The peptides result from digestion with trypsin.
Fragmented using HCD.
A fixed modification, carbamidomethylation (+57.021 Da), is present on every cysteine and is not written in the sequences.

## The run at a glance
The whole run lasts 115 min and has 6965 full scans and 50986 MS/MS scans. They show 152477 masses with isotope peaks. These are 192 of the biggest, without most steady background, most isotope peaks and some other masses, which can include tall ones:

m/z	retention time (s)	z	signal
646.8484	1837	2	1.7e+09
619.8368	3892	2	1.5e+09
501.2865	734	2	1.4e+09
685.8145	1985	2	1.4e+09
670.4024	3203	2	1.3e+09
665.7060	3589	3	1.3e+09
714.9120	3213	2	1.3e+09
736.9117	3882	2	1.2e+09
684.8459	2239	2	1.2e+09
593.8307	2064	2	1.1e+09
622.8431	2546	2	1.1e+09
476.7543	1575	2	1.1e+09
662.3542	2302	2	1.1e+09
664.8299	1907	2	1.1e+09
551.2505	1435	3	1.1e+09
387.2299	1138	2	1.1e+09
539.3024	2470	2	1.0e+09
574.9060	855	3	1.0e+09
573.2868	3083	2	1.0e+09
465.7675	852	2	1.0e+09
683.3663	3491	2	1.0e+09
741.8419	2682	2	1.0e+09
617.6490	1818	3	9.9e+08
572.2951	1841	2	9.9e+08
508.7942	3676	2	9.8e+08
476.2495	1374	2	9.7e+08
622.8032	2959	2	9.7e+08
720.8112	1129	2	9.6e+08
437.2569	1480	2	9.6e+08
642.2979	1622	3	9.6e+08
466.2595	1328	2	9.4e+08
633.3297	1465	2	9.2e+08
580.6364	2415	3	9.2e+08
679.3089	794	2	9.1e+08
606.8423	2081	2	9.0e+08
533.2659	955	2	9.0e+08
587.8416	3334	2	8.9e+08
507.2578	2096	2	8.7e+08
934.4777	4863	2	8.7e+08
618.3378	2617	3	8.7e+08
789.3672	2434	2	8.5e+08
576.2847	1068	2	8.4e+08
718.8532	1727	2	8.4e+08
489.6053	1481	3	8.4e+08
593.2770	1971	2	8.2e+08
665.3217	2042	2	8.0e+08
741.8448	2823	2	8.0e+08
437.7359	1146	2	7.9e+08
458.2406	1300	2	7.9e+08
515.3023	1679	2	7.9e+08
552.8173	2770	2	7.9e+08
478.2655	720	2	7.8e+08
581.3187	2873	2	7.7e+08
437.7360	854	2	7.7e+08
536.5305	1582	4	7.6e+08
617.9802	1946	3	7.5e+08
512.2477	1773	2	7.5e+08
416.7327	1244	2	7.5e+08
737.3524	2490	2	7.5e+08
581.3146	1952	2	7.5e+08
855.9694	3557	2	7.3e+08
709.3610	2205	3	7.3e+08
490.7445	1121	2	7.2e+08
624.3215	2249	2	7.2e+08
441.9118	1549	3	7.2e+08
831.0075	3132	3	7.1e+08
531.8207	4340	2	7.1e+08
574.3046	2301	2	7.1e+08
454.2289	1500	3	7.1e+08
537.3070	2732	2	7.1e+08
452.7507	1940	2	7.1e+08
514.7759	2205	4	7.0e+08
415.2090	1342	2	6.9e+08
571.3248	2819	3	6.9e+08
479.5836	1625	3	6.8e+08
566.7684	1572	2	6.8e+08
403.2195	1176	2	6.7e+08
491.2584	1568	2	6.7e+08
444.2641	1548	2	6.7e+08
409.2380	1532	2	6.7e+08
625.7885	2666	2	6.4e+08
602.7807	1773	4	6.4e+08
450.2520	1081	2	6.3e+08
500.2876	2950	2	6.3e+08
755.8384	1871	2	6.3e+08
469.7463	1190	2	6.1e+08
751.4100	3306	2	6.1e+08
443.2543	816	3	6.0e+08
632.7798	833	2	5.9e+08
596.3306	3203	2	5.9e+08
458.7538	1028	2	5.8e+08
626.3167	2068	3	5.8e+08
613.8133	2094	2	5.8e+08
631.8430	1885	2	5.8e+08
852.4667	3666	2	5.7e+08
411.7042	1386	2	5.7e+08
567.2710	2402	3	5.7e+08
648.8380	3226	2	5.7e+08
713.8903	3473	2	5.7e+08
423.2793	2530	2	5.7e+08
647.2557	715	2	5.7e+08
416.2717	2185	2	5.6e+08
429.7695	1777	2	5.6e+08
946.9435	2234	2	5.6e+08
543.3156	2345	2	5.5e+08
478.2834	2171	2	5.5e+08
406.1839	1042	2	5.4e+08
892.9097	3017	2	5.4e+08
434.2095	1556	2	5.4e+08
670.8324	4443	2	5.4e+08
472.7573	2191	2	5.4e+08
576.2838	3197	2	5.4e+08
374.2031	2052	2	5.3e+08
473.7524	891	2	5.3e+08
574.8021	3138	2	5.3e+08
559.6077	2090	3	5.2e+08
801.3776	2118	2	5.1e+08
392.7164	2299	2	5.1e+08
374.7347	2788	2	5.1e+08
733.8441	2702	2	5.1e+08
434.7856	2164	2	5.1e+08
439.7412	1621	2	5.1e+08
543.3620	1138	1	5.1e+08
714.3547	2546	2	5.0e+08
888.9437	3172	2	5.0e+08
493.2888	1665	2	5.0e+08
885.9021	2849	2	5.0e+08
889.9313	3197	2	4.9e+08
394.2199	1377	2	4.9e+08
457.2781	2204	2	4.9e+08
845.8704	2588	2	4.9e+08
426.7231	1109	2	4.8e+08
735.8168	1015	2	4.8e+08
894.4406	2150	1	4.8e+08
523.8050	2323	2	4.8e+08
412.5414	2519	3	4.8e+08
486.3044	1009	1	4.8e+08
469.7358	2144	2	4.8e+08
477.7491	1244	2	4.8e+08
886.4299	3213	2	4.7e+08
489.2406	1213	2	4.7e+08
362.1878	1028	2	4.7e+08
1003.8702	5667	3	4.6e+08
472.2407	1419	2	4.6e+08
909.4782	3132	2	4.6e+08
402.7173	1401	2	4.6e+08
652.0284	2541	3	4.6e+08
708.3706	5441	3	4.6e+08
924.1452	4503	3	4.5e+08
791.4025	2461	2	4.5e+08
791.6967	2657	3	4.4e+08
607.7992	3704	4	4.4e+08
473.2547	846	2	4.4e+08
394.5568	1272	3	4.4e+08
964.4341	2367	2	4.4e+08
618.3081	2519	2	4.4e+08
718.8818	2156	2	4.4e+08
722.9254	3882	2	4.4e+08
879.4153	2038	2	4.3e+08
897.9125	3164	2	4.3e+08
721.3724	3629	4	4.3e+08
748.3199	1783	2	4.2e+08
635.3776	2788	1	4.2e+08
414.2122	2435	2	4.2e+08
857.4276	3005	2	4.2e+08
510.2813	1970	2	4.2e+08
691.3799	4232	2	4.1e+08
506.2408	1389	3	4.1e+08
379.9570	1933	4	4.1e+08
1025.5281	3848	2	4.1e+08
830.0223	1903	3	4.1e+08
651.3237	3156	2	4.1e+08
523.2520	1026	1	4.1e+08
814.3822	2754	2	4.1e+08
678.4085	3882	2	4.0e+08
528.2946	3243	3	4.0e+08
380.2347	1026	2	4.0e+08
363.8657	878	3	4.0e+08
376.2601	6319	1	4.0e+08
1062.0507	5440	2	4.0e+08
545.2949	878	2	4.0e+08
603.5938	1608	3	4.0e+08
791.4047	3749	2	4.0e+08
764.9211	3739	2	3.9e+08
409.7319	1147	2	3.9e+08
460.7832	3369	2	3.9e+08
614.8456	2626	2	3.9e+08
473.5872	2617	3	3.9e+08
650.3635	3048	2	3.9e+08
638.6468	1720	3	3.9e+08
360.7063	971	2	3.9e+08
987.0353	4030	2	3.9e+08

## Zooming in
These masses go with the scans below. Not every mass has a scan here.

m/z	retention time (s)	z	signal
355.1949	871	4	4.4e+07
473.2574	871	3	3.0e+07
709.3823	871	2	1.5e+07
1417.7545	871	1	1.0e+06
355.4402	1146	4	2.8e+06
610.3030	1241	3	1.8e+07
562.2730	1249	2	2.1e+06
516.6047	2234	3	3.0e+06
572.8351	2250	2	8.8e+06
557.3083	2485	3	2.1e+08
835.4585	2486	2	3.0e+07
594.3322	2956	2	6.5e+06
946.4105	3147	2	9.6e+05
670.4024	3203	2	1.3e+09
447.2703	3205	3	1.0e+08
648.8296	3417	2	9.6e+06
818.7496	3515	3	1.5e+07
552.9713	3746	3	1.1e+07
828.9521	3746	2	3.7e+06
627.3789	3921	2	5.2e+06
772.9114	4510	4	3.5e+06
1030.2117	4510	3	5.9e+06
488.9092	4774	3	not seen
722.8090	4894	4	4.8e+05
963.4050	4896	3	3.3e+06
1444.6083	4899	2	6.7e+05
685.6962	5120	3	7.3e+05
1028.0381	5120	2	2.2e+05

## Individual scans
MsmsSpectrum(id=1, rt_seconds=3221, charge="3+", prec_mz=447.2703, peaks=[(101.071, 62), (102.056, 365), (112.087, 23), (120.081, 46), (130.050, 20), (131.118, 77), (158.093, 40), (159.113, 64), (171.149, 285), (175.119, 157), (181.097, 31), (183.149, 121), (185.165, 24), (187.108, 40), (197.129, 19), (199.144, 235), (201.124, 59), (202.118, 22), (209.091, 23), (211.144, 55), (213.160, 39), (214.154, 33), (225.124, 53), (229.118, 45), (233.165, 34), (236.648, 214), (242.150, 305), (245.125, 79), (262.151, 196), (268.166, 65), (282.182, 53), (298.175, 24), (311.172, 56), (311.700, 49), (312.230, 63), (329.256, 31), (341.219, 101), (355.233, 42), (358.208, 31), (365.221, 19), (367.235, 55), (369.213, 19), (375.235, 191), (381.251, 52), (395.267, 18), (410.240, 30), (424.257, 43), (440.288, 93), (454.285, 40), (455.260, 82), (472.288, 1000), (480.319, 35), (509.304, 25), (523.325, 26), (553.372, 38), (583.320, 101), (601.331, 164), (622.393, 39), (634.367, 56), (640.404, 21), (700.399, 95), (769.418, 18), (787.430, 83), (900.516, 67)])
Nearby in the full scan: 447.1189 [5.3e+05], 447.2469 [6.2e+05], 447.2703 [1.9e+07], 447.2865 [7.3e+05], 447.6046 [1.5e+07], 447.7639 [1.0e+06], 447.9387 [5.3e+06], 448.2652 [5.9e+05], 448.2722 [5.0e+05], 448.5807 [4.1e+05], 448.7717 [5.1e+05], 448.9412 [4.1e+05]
Identified fragments:
- y1 +R, 175.119
- y2 +S, 262.151
- y3 +L, 375.235
- y4 +P, 472.288
- y4 2+, 236.648
- y5 +E, 601.331
- y6 +V, 700.399
- y7 +S, 787.430
- y8 +L, 900.516
- b2 +VV, 199.144
- b3 +L, 312.230
- b4 +Q, 440.288
- b5 +L, 553.372
- b6 +S, 640.404
- y1-NH3, 158.093
- y2-NH3, 245.125
- y3-NH3, 358.208
- y4-NH3, 455.260
- y5-H2O, 583.320
- y7-H2O, 769.418
- b6-H2O, 622.393
- a2, 171.149
- SV-CO internal, 159.113
- PL-CO internal, 183.149
- VL-CO internal, 185.165
- SV internal, 187.108
- LS internal, 201.124
- PL internal, 211.144
- VL internal, 213.160
- LQ-CO internal, 214.154
- VE internal, 229.118
- LQ internal, 242.150
- PLS internal, 298.175
- VLQ internal, 341.219
- LQL internal, 355.233
- imm(Q), 101.071
- imm(E), 102.056
- imm(R-NH3), 112.087
Peptide candidates:
#1 VVLQLSVEPLSR [0.99]

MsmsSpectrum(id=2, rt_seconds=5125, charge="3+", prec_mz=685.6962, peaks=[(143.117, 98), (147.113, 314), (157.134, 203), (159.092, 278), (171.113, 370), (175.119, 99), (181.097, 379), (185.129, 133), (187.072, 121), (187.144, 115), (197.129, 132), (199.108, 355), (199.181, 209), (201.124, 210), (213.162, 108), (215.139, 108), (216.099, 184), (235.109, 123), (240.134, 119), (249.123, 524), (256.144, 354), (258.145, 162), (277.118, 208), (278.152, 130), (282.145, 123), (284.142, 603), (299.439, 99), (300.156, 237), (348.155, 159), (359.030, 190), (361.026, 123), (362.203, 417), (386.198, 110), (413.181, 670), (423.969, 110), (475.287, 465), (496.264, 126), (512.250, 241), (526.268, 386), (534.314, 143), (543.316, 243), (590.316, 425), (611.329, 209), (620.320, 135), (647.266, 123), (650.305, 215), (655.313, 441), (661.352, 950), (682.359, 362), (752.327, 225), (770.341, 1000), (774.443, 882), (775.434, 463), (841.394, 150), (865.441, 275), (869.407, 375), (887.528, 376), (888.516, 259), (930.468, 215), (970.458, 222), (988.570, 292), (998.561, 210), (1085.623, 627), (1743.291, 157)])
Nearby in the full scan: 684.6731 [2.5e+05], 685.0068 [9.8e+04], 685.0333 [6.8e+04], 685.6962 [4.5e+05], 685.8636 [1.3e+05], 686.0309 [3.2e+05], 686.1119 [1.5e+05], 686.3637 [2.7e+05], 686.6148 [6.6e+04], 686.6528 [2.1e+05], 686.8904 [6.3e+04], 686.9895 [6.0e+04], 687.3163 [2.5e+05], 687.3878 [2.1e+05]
Identified fragments:
- y1 +K, 147.113
- y3 +SQ, 362.203
- y4 +L, 475.287
- y5 +D, 590.316
- y6 +A, 661.352
- y7 +L, 774.443
- y8 +I, 887.528
- y9 +T, 988.570
- y10 +P, 1085.623
- y10 2+, 543.316
- b2 +PW, 284.142
- b3 +E, 413.181
- b4 +L, 526.268
- b5 +E, 655.313
- b6 +D, 770.341
- b7 +V, 869.407
- b8 +T, 970.458
- y2-NH3, 258.145
- y10-H2O 2+, 534.314
- b6-H2O, 752.327
- a2, 256.144
- LA-CO internal, 157.134
- TP-CO internal, 171.113
- TP-H2O internal, 181.097
- LA internal, 185.129
- AD internal, 187.072
- TI-CO internal, 187.144
- TI-H2O internal, 197.129
- TP internal, 199.108
- VT internal, 201.124
- TI internal, 215.139
- SQ internal, 216.099
- TPT-H2O internal, 282.145
- TPT internal, 300.156
- imm(W), 159.092
Peptide candidates:
#1 PWELEDVTPTILADLSQK [0.99]

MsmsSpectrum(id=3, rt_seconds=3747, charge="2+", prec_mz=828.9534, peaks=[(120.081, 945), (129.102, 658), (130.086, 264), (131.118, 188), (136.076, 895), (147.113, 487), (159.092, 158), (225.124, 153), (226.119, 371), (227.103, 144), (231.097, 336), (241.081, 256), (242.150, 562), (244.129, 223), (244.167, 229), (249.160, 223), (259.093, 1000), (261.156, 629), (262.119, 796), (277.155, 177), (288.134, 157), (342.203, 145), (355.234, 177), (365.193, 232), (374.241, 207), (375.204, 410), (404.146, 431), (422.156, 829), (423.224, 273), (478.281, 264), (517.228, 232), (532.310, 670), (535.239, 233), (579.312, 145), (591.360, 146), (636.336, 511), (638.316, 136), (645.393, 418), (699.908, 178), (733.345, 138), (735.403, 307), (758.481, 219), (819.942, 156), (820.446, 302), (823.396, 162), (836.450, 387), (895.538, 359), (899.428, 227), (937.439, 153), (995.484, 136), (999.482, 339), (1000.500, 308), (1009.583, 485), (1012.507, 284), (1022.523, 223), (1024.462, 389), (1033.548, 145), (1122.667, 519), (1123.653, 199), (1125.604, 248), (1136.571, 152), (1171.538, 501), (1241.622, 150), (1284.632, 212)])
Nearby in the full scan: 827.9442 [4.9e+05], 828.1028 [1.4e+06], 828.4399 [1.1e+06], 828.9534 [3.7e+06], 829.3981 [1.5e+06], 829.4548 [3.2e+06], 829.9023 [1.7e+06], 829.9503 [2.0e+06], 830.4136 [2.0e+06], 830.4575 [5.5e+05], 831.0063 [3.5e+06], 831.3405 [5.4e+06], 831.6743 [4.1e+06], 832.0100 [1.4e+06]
Identified fragments:
- y1 +K, 147.113
- y2 +N, 261.156
- y3 +L, 374.241
- y5 +GT, 532.310
- y6 +I, 645.393
- y7 +L, 758.481
- y8 +H, 895.538
- y9 +N, 1009.583
- y10 +L, 1122.667
- y12 2+ +YI, 699.908
- b2 +EE, 259.093
- b3 +Y, 422.156
- b4 +I, 535.239
- b7 +LNH, 899.428
- b8 +L, 1012.507
- b9 +I, 1125.604
- y1-H2O, 129.102
- y1-NH3, 130.086
- y2-NH3, 244.129
- b2-H2O, 241.081
- b3-H2O, 404.146
- b4-H2O, 517.228
- b8-NH3, 995.484
- a2, 231.097
- prec-H2O 2+, 819.942
- prec-NH3 2+, 820.446
- YI-CO internal, 249.160
- YI internal, 277.155
- LNH internal, 365.193
- ILNH internal, 478.281
- imm(Y), 136.076
Peptide candidates:
#1 EEYILNHLIGTLNK [0.99]
Probably mixed in: FNLLFSNGQFGESAK (2+), giving b2 262.119, b3 375.204, y6 638.316, y8 823.396, y9 937.439, y11 1171.538, y12 1284.632

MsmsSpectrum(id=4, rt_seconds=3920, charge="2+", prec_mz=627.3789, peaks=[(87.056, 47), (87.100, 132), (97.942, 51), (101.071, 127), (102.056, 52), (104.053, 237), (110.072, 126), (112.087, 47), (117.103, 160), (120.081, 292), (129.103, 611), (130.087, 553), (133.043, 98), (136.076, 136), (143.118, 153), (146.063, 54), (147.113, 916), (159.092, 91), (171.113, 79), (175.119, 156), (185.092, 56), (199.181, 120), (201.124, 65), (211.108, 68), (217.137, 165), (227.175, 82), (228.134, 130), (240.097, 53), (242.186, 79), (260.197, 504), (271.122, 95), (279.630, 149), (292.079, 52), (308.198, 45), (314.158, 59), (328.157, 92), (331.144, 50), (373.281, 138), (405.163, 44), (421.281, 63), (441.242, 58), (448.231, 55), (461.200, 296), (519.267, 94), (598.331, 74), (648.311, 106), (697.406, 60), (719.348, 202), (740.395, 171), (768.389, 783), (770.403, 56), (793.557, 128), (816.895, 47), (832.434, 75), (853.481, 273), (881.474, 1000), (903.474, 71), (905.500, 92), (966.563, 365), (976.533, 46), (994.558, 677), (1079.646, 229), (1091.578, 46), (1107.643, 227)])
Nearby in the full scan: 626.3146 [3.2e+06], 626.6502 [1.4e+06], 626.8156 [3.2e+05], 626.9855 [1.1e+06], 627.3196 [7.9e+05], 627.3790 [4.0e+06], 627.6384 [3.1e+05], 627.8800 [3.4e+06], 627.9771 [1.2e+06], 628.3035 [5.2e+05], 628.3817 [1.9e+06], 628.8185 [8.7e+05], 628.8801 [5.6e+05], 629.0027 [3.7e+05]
Identified fragments:
- y1 +K, 147.113
- y2 +L, 260.197
- y3 +L, 373.281
- y7, 793.557
- b3 +[+42.0106]-MMR, 461.200
- b5 2+ +PP, 328.157
- b6 +I, 768.389
- b7 +I, 881.474
- b7 2+, 441.242
- b8 +L, 994.558
- b9 +L, 1107.643
- y1-H2O, 129.103
- y1-NH3, 130.087
- y2-H2O, 242.186
- a1, 146.063
- a6, 740.395
- a7, 853.481
- a8, 966.563
- a9, 1079.646
- II-CO internal, 199.181
- II internal, 227.175
- PPI internal, 308.198
- PPII internal, 421.281
- imm(M), 104.053
- imm(R-NH3), 112.087
Peptide candidates:
#1 [+42.0106]-MMRPPIILLK [0.99]
Probably mixed in: VQQTDSQNAHAVFYLR (3+), giving y1 175.119, b2 228.134, y4 598.331, y5 697.406, y7 905.500, y8 976.533

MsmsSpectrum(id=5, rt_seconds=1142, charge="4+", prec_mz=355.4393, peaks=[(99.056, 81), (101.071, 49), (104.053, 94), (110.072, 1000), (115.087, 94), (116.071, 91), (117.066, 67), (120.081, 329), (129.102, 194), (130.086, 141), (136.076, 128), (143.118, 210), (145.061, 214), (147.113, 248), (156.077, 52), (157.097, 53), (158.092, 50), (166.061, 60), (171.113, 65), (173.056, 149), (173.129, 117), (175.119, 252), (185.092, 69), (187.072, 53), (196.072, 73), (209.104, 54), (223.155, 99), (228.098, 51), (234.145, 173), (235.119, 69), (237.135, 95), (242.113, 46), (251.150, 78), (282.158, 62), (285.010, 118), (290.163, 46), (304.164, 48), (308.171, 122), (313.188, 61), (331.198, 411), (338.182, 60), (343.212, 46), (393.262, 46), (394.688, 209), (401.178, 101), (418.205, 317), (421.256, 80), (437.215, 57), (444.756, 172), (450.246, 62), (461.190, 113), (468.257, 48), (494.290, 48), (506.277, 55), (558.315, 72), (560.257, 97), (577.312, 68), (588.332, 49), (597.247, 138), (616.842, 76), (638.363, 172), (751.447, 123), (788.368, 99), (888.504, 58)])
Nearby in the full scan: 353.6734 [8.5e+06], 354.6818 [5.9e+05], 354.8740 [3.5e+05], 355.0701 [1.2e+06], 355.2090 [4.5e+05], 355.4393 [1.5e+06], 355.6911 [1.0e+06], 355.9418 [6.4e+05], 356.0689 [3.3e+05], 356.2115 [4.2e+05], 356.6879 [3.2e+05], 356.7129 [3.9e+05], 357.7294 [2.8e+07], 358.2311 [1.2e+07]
Identified fragments:
- y1 +K, 147.113
- y2 +S, 234.145
- y3 +P, 331.198
- y4 +H, 468.257
- y6 +GI, 638.363
- y7 +I, 751.447
- y8 +H, 888.504
- y8 2+, 444.756
- y9 2+ +V, 494.290
- y11 2+ +ST, 588.332
- y12 2+ +G, 616.842
- b2 +AN[+0.9840], 187.072
- y1-H2O, 129.102
- y1-NH3, 130.086
- y3-H2O, 313.188
- y3-H2O 2+, 157.097
- y4-H2O, 450.246
- HIG internal, 308.171
- TVH internal, 338.182
- HIGI internal, 421.256
- imm(H), 110.072
Peptide candidates:
#1 AN[+0.9840]GSTVHIGIHPSK [0.95]

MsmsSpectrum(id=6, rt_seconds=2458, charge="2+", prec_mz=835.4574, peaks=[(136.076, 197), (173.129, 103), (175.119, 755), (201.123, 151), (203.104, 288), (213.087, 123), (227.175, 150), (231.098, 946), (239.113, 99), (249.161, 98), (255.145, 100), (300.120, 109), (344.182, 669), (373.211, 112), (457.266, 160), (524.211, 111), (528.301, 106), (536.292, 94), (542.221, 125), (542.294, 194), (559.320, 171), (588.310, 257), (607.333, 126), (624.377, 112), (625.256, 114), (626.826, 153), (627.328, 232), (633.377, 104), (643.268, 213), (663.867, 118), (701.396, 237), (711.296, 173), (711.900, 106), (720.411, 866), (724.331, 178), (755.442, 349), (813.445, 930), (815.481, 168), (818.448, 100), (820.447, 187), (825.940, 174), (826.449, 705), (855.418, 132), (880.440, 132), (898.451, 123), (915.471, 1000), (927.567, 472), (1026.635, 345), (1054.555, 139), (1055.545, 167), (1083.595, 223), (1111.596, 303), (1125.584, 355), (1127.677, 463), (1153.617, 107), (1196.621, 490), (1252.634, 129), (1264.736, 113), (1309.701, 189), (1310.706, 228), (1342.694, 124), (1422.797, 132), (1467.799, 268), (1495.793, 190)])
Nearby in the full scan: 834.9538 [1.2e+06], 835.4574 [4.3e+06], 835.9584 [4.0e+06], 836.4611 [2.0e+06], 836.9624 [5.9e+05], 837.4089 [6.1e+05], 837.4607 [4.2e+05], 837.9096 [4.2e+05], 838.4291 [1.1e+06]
Identified fragments:
- y1 +R, 175.119
- y5, 559.320
- y8 +PQM, 915.471
- y9 2+ +R, 536.292
- y11 2+ +AA, 607.333
- y12 2+ +L, 663.867
- y13 2+ +L, 720.411
- b2 +TE, 231.098
- b3 +L, 344.182
- b4 +L, 457.266
- b5 +A, 528.301
- b7 +AR, 755.442
- b10 +PQM, 1111.596
- b14, 1495.793
- y5-NH3, 542.294
- y8-NH3, 898.451
- y9-NH3, 1054.555
- y10-NH3, 1125.584
- y11-NH3, 1196.621
- y12-NH3, 1309.701
- y13-NH3, 1422.797
- y13-NH3 2+, 711.900
- b2-H2O, 213.087
- a2, 203.104
- a10, 1083.595
- a14, 1467.799
- prec-H2O 2+, 826.449
- SL-CO internal, 173.129
- SL internal, 201.123
- LL internal, 227.175
- y12-NH3 isotope, 1310.706
Peptide candidates:
#1 TELLAARPQMPSSLR [0.99]

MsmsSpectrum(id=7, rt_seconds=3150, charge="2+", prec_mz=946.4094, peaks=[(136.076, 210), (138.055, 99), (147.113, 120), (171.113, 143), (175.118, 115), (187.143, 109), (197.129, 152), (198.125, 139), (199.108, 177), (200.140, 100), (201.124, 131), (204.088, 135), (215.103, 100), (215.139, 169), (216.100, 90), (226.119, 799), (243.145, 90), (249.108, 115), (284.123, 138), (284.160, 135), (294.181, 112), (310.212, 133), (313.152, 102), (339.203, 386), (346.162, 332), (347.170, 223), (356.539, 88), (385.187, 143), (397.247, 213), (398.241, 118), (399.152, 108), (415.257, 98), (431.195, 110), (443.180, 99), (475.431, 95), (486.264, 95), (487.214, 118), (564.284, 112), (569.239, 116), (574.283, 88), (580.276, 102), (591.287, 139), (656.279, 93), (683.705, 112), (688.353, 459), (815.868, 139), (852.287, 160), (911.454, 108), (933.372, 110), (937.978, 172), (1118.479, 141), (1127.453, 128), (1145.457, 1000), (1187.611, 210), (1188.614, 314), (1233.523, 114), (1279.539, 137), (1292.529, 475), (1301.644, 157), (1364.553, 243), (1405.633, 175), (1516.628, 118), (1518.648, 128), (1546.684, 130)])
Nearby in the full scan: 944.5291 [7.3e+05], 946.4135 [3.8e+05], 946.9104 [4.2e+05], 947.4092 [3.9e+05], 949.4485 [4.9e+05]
Identified fragments:
- y1 +K, 147.113
- y2 +F, 294.181
- y4 +CD, 569.239
- y5 +S, 656.279
- y7 +NY, 933.372
- y9 +PD, 1145.457
- y10 +F, 1292.529
- y11 +L, 1405.633
- y13 2+ +PQ, 815.868
- b5, 487.214
- y9-H2O, 1127.453
- y12-NH3, 1516.628
- SPQ internal, 313.152
- PQL internal, 339.203
- imm(Y), 136.076
Peptide candidates:
#1 SSSPQLFPDNYSCDFK [0.90]

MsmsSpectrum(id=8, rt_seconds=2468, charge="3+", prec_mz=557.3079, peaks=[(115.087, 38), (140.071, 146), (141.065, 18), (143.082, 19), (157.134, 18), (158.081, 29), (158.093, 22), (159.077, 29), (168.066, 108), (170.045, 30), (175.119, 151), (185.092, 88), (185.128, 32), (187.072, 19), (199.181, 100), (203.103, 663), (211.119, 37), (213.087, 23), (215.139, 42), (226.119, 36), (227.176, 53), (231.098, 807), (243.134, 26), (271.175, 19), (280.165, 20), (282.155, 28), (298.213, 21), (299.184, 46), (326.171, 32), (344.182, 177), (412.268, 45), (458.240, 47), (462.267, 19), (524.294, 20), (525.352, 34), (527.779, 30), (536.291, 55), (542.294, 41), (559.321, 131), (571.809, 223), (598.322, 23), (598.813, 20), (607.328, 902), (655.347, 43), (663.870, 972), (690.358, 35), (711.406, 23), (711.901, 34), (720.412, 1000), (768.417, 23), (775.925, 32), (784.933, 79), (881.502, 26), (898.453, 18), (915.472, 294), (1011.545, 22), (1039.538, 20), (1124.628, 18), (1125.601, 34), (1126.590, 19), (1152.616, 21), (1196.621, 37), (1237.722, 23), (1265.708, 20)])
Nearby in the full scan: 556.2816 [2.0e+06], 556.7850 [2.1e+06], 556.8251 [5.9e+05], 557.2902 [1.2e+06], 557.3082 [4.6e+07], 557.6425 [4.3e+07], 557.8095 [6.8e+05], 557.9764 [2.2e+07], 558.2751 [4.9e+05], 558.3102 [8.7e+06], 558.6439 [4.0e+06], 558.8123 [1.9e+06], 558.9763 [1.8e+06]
The same neutral mass as scan 6, in a different charge state and at about the same time. Shared peaks include that scan's b3, y1, y5, y8, y9 2+, y11 2+, y12 2+ and y13 2+.
Identified fragments:
- y1 +R, 175.119
- y4 +SSL, 462.267
- y5 +P, 559.321
- y5 2+, 280.165
- y6 +M, 690.358
- y8 +PQ, 915.472
- y8 2+, 458.240
- y9 2+ +R, 536.291
- y10 2+ +A, 571.809
- y11 2+ +A, 607.328
- y12 2+ +L, 663.870
- y13 2+ +L, 720.412
- y14 2+ +E, 784.933
- b2 +TE, 231.098
- b3 +L, 344.182
- y1-NH3, 158.093
- y2-NH3, 271.175
- y5-NH3, 542.294
- y8-NH3, 898.453
- y9-NH3 2+, 527.779
- y11-NH3, 1196.621
- y11-H2O 2+, 598.322
- y11-NH3 2+, 598.813
- y13-H2O 2+, 711.406
- y13-NH3 2+, 711.901
- y14-H2O 2+, 775.925
- b2-H2O, 213.087
- b3-H2O, 326.171
- a2, 203.103
- AA-CO internal, 115.087
- AA internal, 143.082
- LA-CO internal, 157.134
- PS internal, 185.092
- LA internal, 185.128
- LL-CO internal, 199.181
- EL-CO internal, 215.139
- PQ internal, 226.119
- LL internal, 227.176
- EL internal, 243.134
- LLA internal, 298.213
- AAR internal, 299.184
- LAAR internal, 412.268
Peptide candidates:
#1 TELLAARPQMPSSLR [0.99]

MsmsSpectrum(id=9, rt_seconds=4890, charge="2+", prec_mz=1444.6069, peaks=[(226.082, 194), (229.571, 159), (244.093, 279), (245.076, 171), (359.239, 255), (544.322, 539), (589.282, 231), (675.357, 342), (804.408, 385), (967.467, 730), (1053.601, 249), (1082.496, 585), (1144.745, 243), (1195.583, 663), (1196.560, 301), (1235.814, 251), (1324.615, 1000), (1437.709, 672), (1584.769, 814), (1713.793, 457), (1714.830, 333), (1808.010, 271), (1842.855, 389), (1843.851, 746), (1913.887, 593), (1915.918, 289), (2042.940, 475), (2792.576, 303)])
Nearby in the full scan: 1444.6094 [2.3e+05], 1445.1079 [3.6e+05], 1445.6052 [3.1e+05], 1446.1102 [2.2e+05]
Identified fragments:
- y3 +AIR, 359.239
- y5 +GQ, 544.322
- y6 +M, 675.357
- y7 +E, 804.408
- y8 +Y, 967.467
- y9 +D, 1082.496
- y10 +L, 1195.583
- y11 +E, 1324.615
- y12 +L, 1437.709
- y13 +F, 1584.769
- y14 +E, 1713.793
- y15 +E, 1842.855
- y16 +A, 1913.887
- b2 +NE, 244.093
- b2-H2O, 226.082
- ED internal, 245.076
- y15 isotope, 1843.851
Peptide candidates:
#1 NEDEDDEQAEEFLELDYEMGQAIR [0.98]

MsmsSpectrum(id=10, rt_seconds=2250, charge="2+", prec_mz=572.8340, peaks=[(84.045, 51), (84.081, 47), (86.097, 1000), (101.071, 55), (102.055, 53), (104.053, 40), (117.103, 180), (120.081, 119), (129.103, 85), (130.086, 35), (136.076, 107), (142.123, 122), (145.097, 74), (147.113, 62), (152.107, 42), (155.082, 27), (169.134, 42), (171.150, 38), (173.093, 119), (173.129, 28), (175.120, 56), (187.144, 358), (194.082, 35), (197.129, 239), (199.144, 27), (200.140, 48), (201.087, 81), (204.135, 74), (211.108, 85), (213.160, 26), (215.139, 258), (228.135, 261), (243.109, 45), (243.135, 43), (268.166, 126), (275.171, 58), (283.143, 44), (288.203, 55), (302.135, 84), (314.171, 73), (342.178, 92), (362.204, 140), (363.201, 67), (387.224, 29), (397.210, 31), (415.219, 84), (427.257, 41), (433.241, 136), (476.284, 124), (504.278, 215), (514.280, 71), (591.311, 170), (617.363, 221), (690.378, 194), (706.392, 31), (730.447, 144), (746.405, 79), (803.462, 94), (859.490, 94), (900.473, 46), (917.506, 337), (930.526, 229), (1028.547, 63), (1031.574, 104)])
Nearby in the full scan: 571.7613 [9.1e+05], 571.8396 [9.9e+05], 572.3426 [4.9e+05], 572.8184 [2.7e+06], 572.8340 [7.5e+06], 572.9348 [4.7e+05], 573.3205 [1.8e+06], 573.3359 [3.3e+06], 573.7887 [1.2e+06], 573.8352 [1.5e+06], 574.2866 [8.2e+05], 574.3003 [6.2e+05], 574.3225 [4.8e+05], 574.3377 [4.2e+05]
Identified fragments:
- y1 +K, 147.113
- y2 +G, 204.135
- y3 +A, 275.171
- y4 +S, 362.204
- y5 +A, 433.241
- y6 +A, 504.278
- y7 +L, 617.363
- y8 +L, 730.447
- y9 +E, 859.490
- y10 +A, 930.526
- y11 +T, 1031.574
- b2 +IT, 215.139
- b4 +AE, 415.219
- y1-H2O, 129.103
- y1-NH3, 130.086
- b2-H2O, 197.129
- b3-H2O, 268.166
- b4-H2O, 397.210
- a2, 187.144
- a4, 387.224
- TA-CO internal, 145.097
- TA-H2O internal, 155.082
- TA internal, 173.093
- AE internal, 201.087
- EL internal, 243.135
- TAE internal, 302.135
- AEL internal, 314.171
- AELL internal, 427.257
- imm(E-H2O), 84.045
- imm(K-NH3), 84.081
- imm(L/I), 86.097
- imm(E), 102.055
Peptide candidates:
#1 ITAELLAASAGK [0.99]
Probably mixed in: VQNLVDLTSR (2+), giving y1 175.120, b2 228.135, b3 342.178, y3 363.201, y4 476.284, y5 591.311, y6 690.378, y7 803.462, y8 917.506

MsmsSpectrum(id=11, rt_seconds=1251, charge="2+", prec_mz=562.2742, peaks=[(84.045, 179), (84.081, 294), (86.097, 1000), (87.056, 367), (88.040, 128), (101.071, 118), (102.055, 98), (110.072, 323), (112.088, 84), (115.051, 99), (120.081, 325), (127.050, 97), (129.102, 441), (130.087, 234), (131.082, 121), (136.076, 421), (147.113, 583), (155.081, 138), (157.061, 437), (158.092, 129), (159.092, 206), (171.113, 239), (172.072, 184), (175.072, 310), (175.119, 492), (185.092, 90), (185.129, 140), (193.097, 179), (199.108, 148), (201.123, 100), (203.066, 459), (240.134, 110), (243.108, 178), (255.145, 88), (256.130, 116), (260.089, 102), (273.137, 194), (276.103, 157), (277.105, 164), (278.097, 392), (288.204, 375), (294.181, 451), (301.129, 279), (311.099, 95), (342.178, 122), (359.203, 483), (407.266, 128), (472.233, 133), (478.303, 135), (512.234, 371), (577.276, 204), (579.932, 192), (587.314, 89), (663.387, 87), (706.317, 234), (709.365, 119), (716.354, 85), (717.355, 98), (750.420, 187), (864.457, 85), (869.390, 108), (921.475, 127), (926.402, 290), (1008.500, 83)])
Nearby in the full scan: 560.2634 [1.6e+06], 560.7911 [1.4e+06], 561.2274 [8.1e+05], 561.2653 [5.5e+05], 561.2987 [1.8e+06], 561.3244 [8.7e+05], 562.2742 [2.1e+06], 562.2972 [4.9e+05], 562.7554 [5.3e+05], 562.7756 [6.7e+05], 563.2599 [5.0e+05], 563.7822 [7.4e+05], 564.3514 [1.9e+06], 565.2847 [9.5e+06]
Identified fragments:
- y1 +K, 147.113
- y2 +F, 294.181
- y3 +I, 407.266
- y4 +A, 478.303
- y6 +NA, 663.387
- y7 +S, 750.420
- y8 +N, 864.457
- y9 +G, 921.475
- b2 +SD, 203.066
- b3 +G, 260.089
- y1-H2O, 129.102
- y1-NH3, 130.087
- a2, 175.072
- imm(K-NH3), 84.081
- imm(L/I), 86.097
- imm(N), 87.056
- imm(D), 88.040
- imm(F), 120.081
Peptide candidates:
#1 SDGNSNAAIFK [0.99]
Probably mixed in: TPGYESMPSR (2+), giving y1 175.119, b2 199.108, b3 256.130, y3 359.203, y5 577.276, y6 706.317, y8 926.402

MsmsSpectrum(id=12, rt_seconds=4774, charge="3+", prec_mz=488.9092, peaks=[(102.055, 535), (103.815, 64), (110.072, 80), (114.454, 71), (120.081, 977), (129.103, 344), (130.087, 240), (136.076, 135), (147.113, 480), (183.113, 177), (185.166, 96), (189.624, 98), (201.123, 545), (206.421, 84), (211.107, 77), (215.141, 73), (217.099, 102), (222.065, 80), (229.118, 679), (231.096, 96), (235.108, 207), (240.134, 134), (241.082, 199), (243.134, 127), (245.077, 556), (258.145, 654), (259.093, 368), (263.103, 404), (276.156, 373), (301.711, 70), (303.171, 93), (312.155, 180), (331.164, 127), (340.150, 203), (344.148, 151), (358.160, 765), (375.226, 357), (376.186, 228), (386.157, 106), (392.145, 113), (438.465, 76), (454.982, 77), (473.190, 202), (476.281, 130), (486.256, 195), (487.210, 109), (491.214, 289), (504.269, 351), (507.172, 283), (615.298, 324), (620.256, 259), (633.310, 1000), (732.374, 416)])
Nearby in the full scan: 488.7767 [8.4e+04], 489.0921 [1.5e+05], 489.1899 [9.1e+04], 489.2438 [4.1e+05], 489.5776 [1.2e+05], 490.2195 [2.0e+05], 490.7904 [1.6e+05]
Identified fragments:
- y1 +K, 147.113
- y2 +E, 276.156
- y3 +V, 375.226
- y4 +E, 504.269
- y5 +E, 633.310
- y6 +V, 732.374
- b2 +FD, 263.103
- b3 +I, 376.186
- b4 +D, 491.214
- b5 +E, 620.256
- y1-H2O, 129.103
- y1-NH3, 130.087
- y2-H2O, 258.145
- y4-H2O, 486.256
- y5-H2O, 615.298
- a2, 235.108
- DI-CO internal, 201.123
- EL-CO internal, 215.141
- DI internal, 229.118
- EE-CO internal, 231.096
- EE-H2O internal, 241.082
- EL internal, 243.134
- DE internal, 245.077
- EE internal, 259.093
- IDE-H2O internal, 340.150
- DID internal, 344.148
- IDE internal, 358.160
- DIDE internal, 473.190
- imm(E), 102.055
- imm(F), 120.081
Peptide candidates:
#1 FDIDELVEEVEK [0.99]

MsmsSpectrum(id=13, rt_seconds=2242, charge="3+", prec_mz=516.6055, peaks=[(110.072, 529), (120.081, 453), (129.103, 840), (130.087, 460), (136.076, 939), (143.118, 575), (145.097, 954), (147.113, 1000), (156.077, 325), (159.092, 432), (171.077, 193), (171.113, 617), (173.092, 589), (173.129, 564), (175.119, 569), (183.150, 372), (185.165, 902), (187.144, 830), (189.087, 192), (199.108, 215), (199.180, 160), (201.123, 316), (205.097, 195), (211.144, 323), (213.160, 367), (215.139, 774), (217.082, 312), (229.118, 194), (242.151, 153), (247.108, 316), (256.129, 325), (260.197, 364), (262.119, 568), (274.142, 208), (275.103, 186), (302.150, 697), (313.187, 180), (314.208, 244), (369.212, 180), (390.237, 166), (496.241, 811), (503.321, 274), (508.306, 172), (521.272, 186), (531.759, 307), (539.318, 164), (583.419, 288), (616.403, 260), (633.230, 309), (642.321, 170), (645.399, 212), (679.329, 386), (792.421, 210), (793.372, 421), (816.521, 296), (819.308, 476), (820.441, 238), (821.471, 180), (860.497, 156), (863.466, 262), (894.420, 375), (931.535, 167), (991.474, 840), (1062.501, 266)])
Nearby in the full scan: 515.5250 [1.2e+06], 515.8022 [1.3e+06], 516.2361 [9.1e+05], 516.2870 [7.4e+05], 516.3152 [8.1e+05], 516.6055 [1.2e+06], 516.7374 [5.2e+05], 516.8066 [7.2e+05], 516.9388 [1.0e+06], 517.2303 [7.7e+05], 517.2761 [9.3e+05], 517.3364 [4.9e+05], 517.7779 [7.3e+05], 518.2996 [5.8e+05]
Identified fragments:
- y1 +R, 175.119
- y5, 679.329
- y6 +N, 793.372
- y7 +T, 894.420
- y8 +P, 991.474
- y8 2+, 496.241
- y9 +A, 1062.501
- y9 2+, 531.759
- b2 +TA, 173.092
- b3 +T, 274.142
- b3-H2O, 256.129
- b4-H2O, 369.212
- b6-H2O, 539.318
- a2, 145.097
- TLV internal, 314.208
- imm(H), 110.072
- imm(F), 120.081
- imm(Y), 136.076
Peptide candidates:
#1 TATLVAPTNYGFHR [0.99]

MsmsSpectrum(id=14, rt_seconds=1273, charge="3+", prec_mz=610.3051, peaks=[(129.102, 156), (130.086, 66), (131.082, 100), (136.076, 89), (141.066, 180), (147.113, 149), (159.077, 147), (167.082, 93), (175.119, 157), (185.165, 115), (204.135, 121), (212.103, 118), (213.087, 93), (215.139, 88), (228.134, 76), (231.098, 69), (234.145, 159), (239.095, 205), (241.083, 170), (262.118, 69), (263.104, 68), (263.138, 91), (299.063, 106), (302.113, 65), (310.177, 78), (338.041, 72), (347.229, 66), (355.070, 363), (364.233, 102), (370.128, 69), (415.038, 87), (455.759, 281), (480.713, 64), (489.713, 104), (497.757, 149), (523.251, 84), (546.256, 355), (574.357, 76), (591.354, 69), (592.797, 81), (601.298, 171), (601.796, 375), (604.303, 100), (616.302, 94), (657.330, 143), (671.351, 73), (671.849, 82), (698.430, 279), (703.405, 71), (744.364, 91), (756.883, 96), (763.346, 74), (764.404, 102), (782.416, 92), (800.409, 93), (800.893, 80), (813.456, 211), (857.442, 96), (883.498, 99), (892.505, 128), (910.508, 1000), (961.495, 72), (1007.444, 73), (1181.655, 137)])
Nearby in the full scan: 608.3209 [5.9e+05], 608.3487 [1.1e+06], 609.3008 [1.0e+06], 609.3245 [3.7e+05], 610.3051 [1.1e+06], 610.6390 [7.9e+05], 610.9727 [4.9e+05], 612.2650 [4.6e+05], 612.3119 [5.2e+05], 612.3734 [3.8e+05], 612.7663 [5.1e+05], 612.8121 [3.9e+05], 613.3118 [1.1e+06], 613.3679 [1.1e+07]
Identified fragments:
- y1 +K, 147.113
- y6, 698.430
- y7 +N[+0.9840], 813.456
- y8 +P, 910.508
- y8 2+, 455.759
- y12 2+, 671.351
- y14 2+ +GN, 756.883
- b2 +GT, 159.077
- y1-H2O, 129.102
- y1-NH3, 130.086
- b2-H2O, 141.066
- b3-H2O, 212.103
- a2, 131.082
- prec-H2O 3+, 604.303
- y12 2+ isotope, 671.849
Peptide candidates:
#1 GTASGNGCTLPN[+0.9840]GRPLQK [0.90]

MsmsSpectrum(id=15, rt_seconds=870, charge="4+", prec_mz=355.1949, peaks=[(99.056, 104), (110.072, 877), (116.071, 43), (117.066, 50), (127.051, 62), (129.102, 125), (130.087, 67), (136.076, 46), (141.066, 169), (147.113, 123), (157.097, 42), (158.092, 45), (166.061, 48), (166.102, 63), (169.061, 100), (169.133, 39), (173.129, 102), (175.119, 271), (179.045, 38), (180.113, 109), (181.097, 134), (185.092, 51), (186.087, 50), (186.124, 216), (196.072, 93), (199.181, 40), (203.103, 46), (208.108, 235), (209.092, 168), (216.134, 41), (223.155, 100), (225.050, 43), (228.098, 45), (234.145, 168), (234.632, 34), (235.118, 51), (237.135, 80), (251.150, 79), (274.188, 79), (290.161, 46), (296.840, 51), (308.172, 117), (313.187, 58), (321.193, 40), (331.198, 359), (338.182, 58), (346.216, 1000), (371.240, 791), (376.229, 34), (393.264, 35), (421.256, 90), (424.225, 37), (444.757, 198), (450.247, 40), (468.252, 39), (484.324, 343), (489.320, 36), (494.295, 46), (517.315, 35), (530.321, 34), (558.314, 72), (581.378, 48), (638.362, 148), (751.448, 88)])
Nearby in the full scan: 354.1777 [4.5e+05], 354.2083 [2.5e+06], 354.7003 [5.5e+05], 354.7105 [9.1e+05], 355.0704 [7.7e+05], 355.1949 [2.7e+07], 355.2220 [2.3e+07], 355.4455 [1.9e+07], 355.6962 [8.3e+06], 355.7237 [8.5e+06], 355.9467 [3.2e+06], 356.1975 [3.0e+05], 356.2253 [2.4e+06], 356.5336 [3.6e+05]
Compared with scan 5, this peptide measures about 0.98 Da lighter. The peaks in common include scan 5's y1, y2, y3, y4, y6, y7, y8 2+ and y9 2+. Shifted by that mass: that scan's b2 to 186.087.
Identified fragments:
- y1 +K, 147.113
- y2 +S, 234.145
- y3 +P, 331.198
- y3 2+, 166.102
- y4 +H, 468.252
- y4 2+, 234.632
- y6 +GI, 638.362
- y7 +I, 751.448
- y7 2+, 376.229
- y7 3+, 251.150
- y8 2+ +H, 444.757
- y8 3+, 296.840
- y9 2+ +V, 494.295
- b2 +AN, 186.087
- y1-H2O, 129.102
- y1-NH3, 130.087
- y2-H2O, 216.134
- y3-H2O, 313.187
- y3-H2O 2+, 157.097
- y4-H2O, 450.247
- b2-NH3, 169.061
- a2, 158.092
- HIG internal, 308.172
- TVH internal, 338.182
- HIGI internal, 421.256
- imm(H), 110.072
Peptide candidates:
#1 ANGSTVHIGIHPSK [0.99]

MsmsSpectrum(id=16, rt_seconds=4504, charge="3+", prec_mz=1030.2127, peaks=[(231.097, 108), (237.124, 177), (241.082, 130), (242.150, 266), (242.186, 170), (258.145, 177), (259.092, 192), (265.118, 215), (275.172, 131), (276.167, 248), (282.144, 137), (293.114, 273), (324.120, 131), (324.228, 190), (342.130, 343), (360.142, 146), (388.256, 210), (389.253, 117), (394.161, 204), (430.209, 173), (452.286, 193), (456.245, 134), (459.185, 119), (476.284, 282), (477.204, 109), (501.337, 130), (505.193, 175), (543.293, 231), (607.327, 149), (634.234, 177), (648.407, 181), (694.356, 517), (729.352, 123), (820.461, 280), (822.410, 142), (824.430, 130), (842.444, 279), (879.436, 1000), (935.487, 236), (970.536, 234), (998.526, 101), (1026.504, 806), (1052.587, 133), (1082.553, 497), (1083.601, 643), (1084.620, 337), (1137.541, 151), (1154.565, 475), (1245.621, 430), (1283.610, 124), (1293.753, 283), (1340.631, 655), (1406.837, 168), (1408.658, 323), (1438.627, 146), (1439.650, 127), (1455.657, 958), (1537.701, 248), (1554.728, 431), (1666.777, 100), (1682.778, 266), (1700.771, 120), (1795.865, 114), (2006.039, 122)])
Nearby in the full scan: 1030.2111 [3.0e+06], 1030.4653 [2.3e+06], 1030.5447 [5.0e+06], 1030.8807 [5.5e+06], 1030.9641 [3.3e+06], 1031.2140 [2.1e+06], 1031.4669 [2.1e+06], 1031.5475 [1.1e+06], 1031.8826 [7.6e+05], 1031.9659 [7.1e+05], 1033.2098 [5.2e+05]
Identified fragments:
- y2 +TR, 276.167
- y3 +I, 389.253
- y4 +S, 476.284
- y5 +M, 607.327
- y6 +S, 694.356
- y7 +Q, 822.410
- y8 +G, 879.436
- y9 +F, 1026.504
- y10 +Q, 1154.565
- y11 +E, 1283.610
- y12 +G, 1340.631
- y13 +D, 1455.657
- y14 +V, 1554.728
- y15 +Q, 1682.778
- y16 +L, 1795.865
- b2 +LK, 242.186
- b9, 970.536
- b12 +LPI, 1293.753
- b13 +L, 1406.837
- y10-NH3, 1137.541
- y13-NH3, 1438.627
- y14-NH3, 1537.701
- QL internal, 242.150
- LPI internal, 324.228
- PFGQ internal, 430.209
- QLPI internal, 452.286
- LQVD internal, 456.245
- PFGQL internal, 543.293
Peptide candidates:
#1 LKPTTPFGQLPILQVDGEQFGQSMSITR [0.99]
Probably mixed in: EETYEYYFDGDFLIQK (2+), giving b2 259.092, y2 275.172, b3 360.142, y3 388.256, y4 501.337, y5 648.407, y7 820.461, y8 935.487, y9 1082.553, y10 1245.621

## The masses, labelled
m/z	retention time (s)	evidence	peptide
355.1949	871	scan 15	ANGSTVHIGIHPSK
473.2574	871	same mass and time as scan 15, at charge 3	ANGSTVHIGIHPSK
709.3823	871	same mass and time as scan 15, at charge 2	ANGSTVHIGIHPSK
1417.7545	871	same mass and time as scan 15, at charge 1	ANGSTVHIGIHPSK
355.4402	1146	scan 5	AN[+0.9840]GSTVHIGIHPSK
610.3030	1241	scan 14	GTASGNGCTLPN[+0.9840]GRPLQK
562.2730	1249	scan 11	SDGNSNAAIFK
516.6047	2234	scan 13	TATLVAPTNYGFHR
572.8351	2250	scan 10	ITAELLAASAGK
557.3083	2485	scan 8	TELLAARPQMPSSLR
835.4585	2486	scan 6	TELLAARPQMPSSLR
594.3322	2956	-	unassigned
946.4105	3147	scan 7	SSSPQLFPDNYSCDFK
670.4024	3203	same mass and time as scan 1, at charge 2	VVLQLSVEPLSR
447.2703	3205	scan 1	VVLQLSVEPLSR
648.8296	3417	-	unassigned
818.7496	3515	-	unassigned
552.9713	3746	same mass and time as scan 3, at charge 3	EEYILNHLIGTLNK
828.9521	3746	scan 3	EEYILNHLIGTLNK
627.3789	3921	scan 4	[+42.0106]-MMRPPIILLK
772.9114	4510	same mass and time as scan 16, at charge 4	LKPTTPFGQLPILQVDGEQFGQSMSITR
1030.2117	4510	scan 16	LKPTTPFGQLPILQVDGEQFGQSMSITR
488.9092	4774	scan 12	FDIDELVEEVEK
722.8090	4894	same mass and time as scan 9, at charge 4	NEDEDDEQAEEFLELDYEMGQAIR
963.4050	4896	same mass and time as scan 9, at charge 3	NEDEDDEQAEEFLELDYEMGQAIR
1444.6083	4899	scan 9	NEDEDDEQAEEFLELDYEMGQAIR
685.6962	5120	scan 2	PWELEDVTPTILADLSQK
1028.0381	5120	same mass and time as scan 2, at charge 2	PWELEDVTPTILADLSQK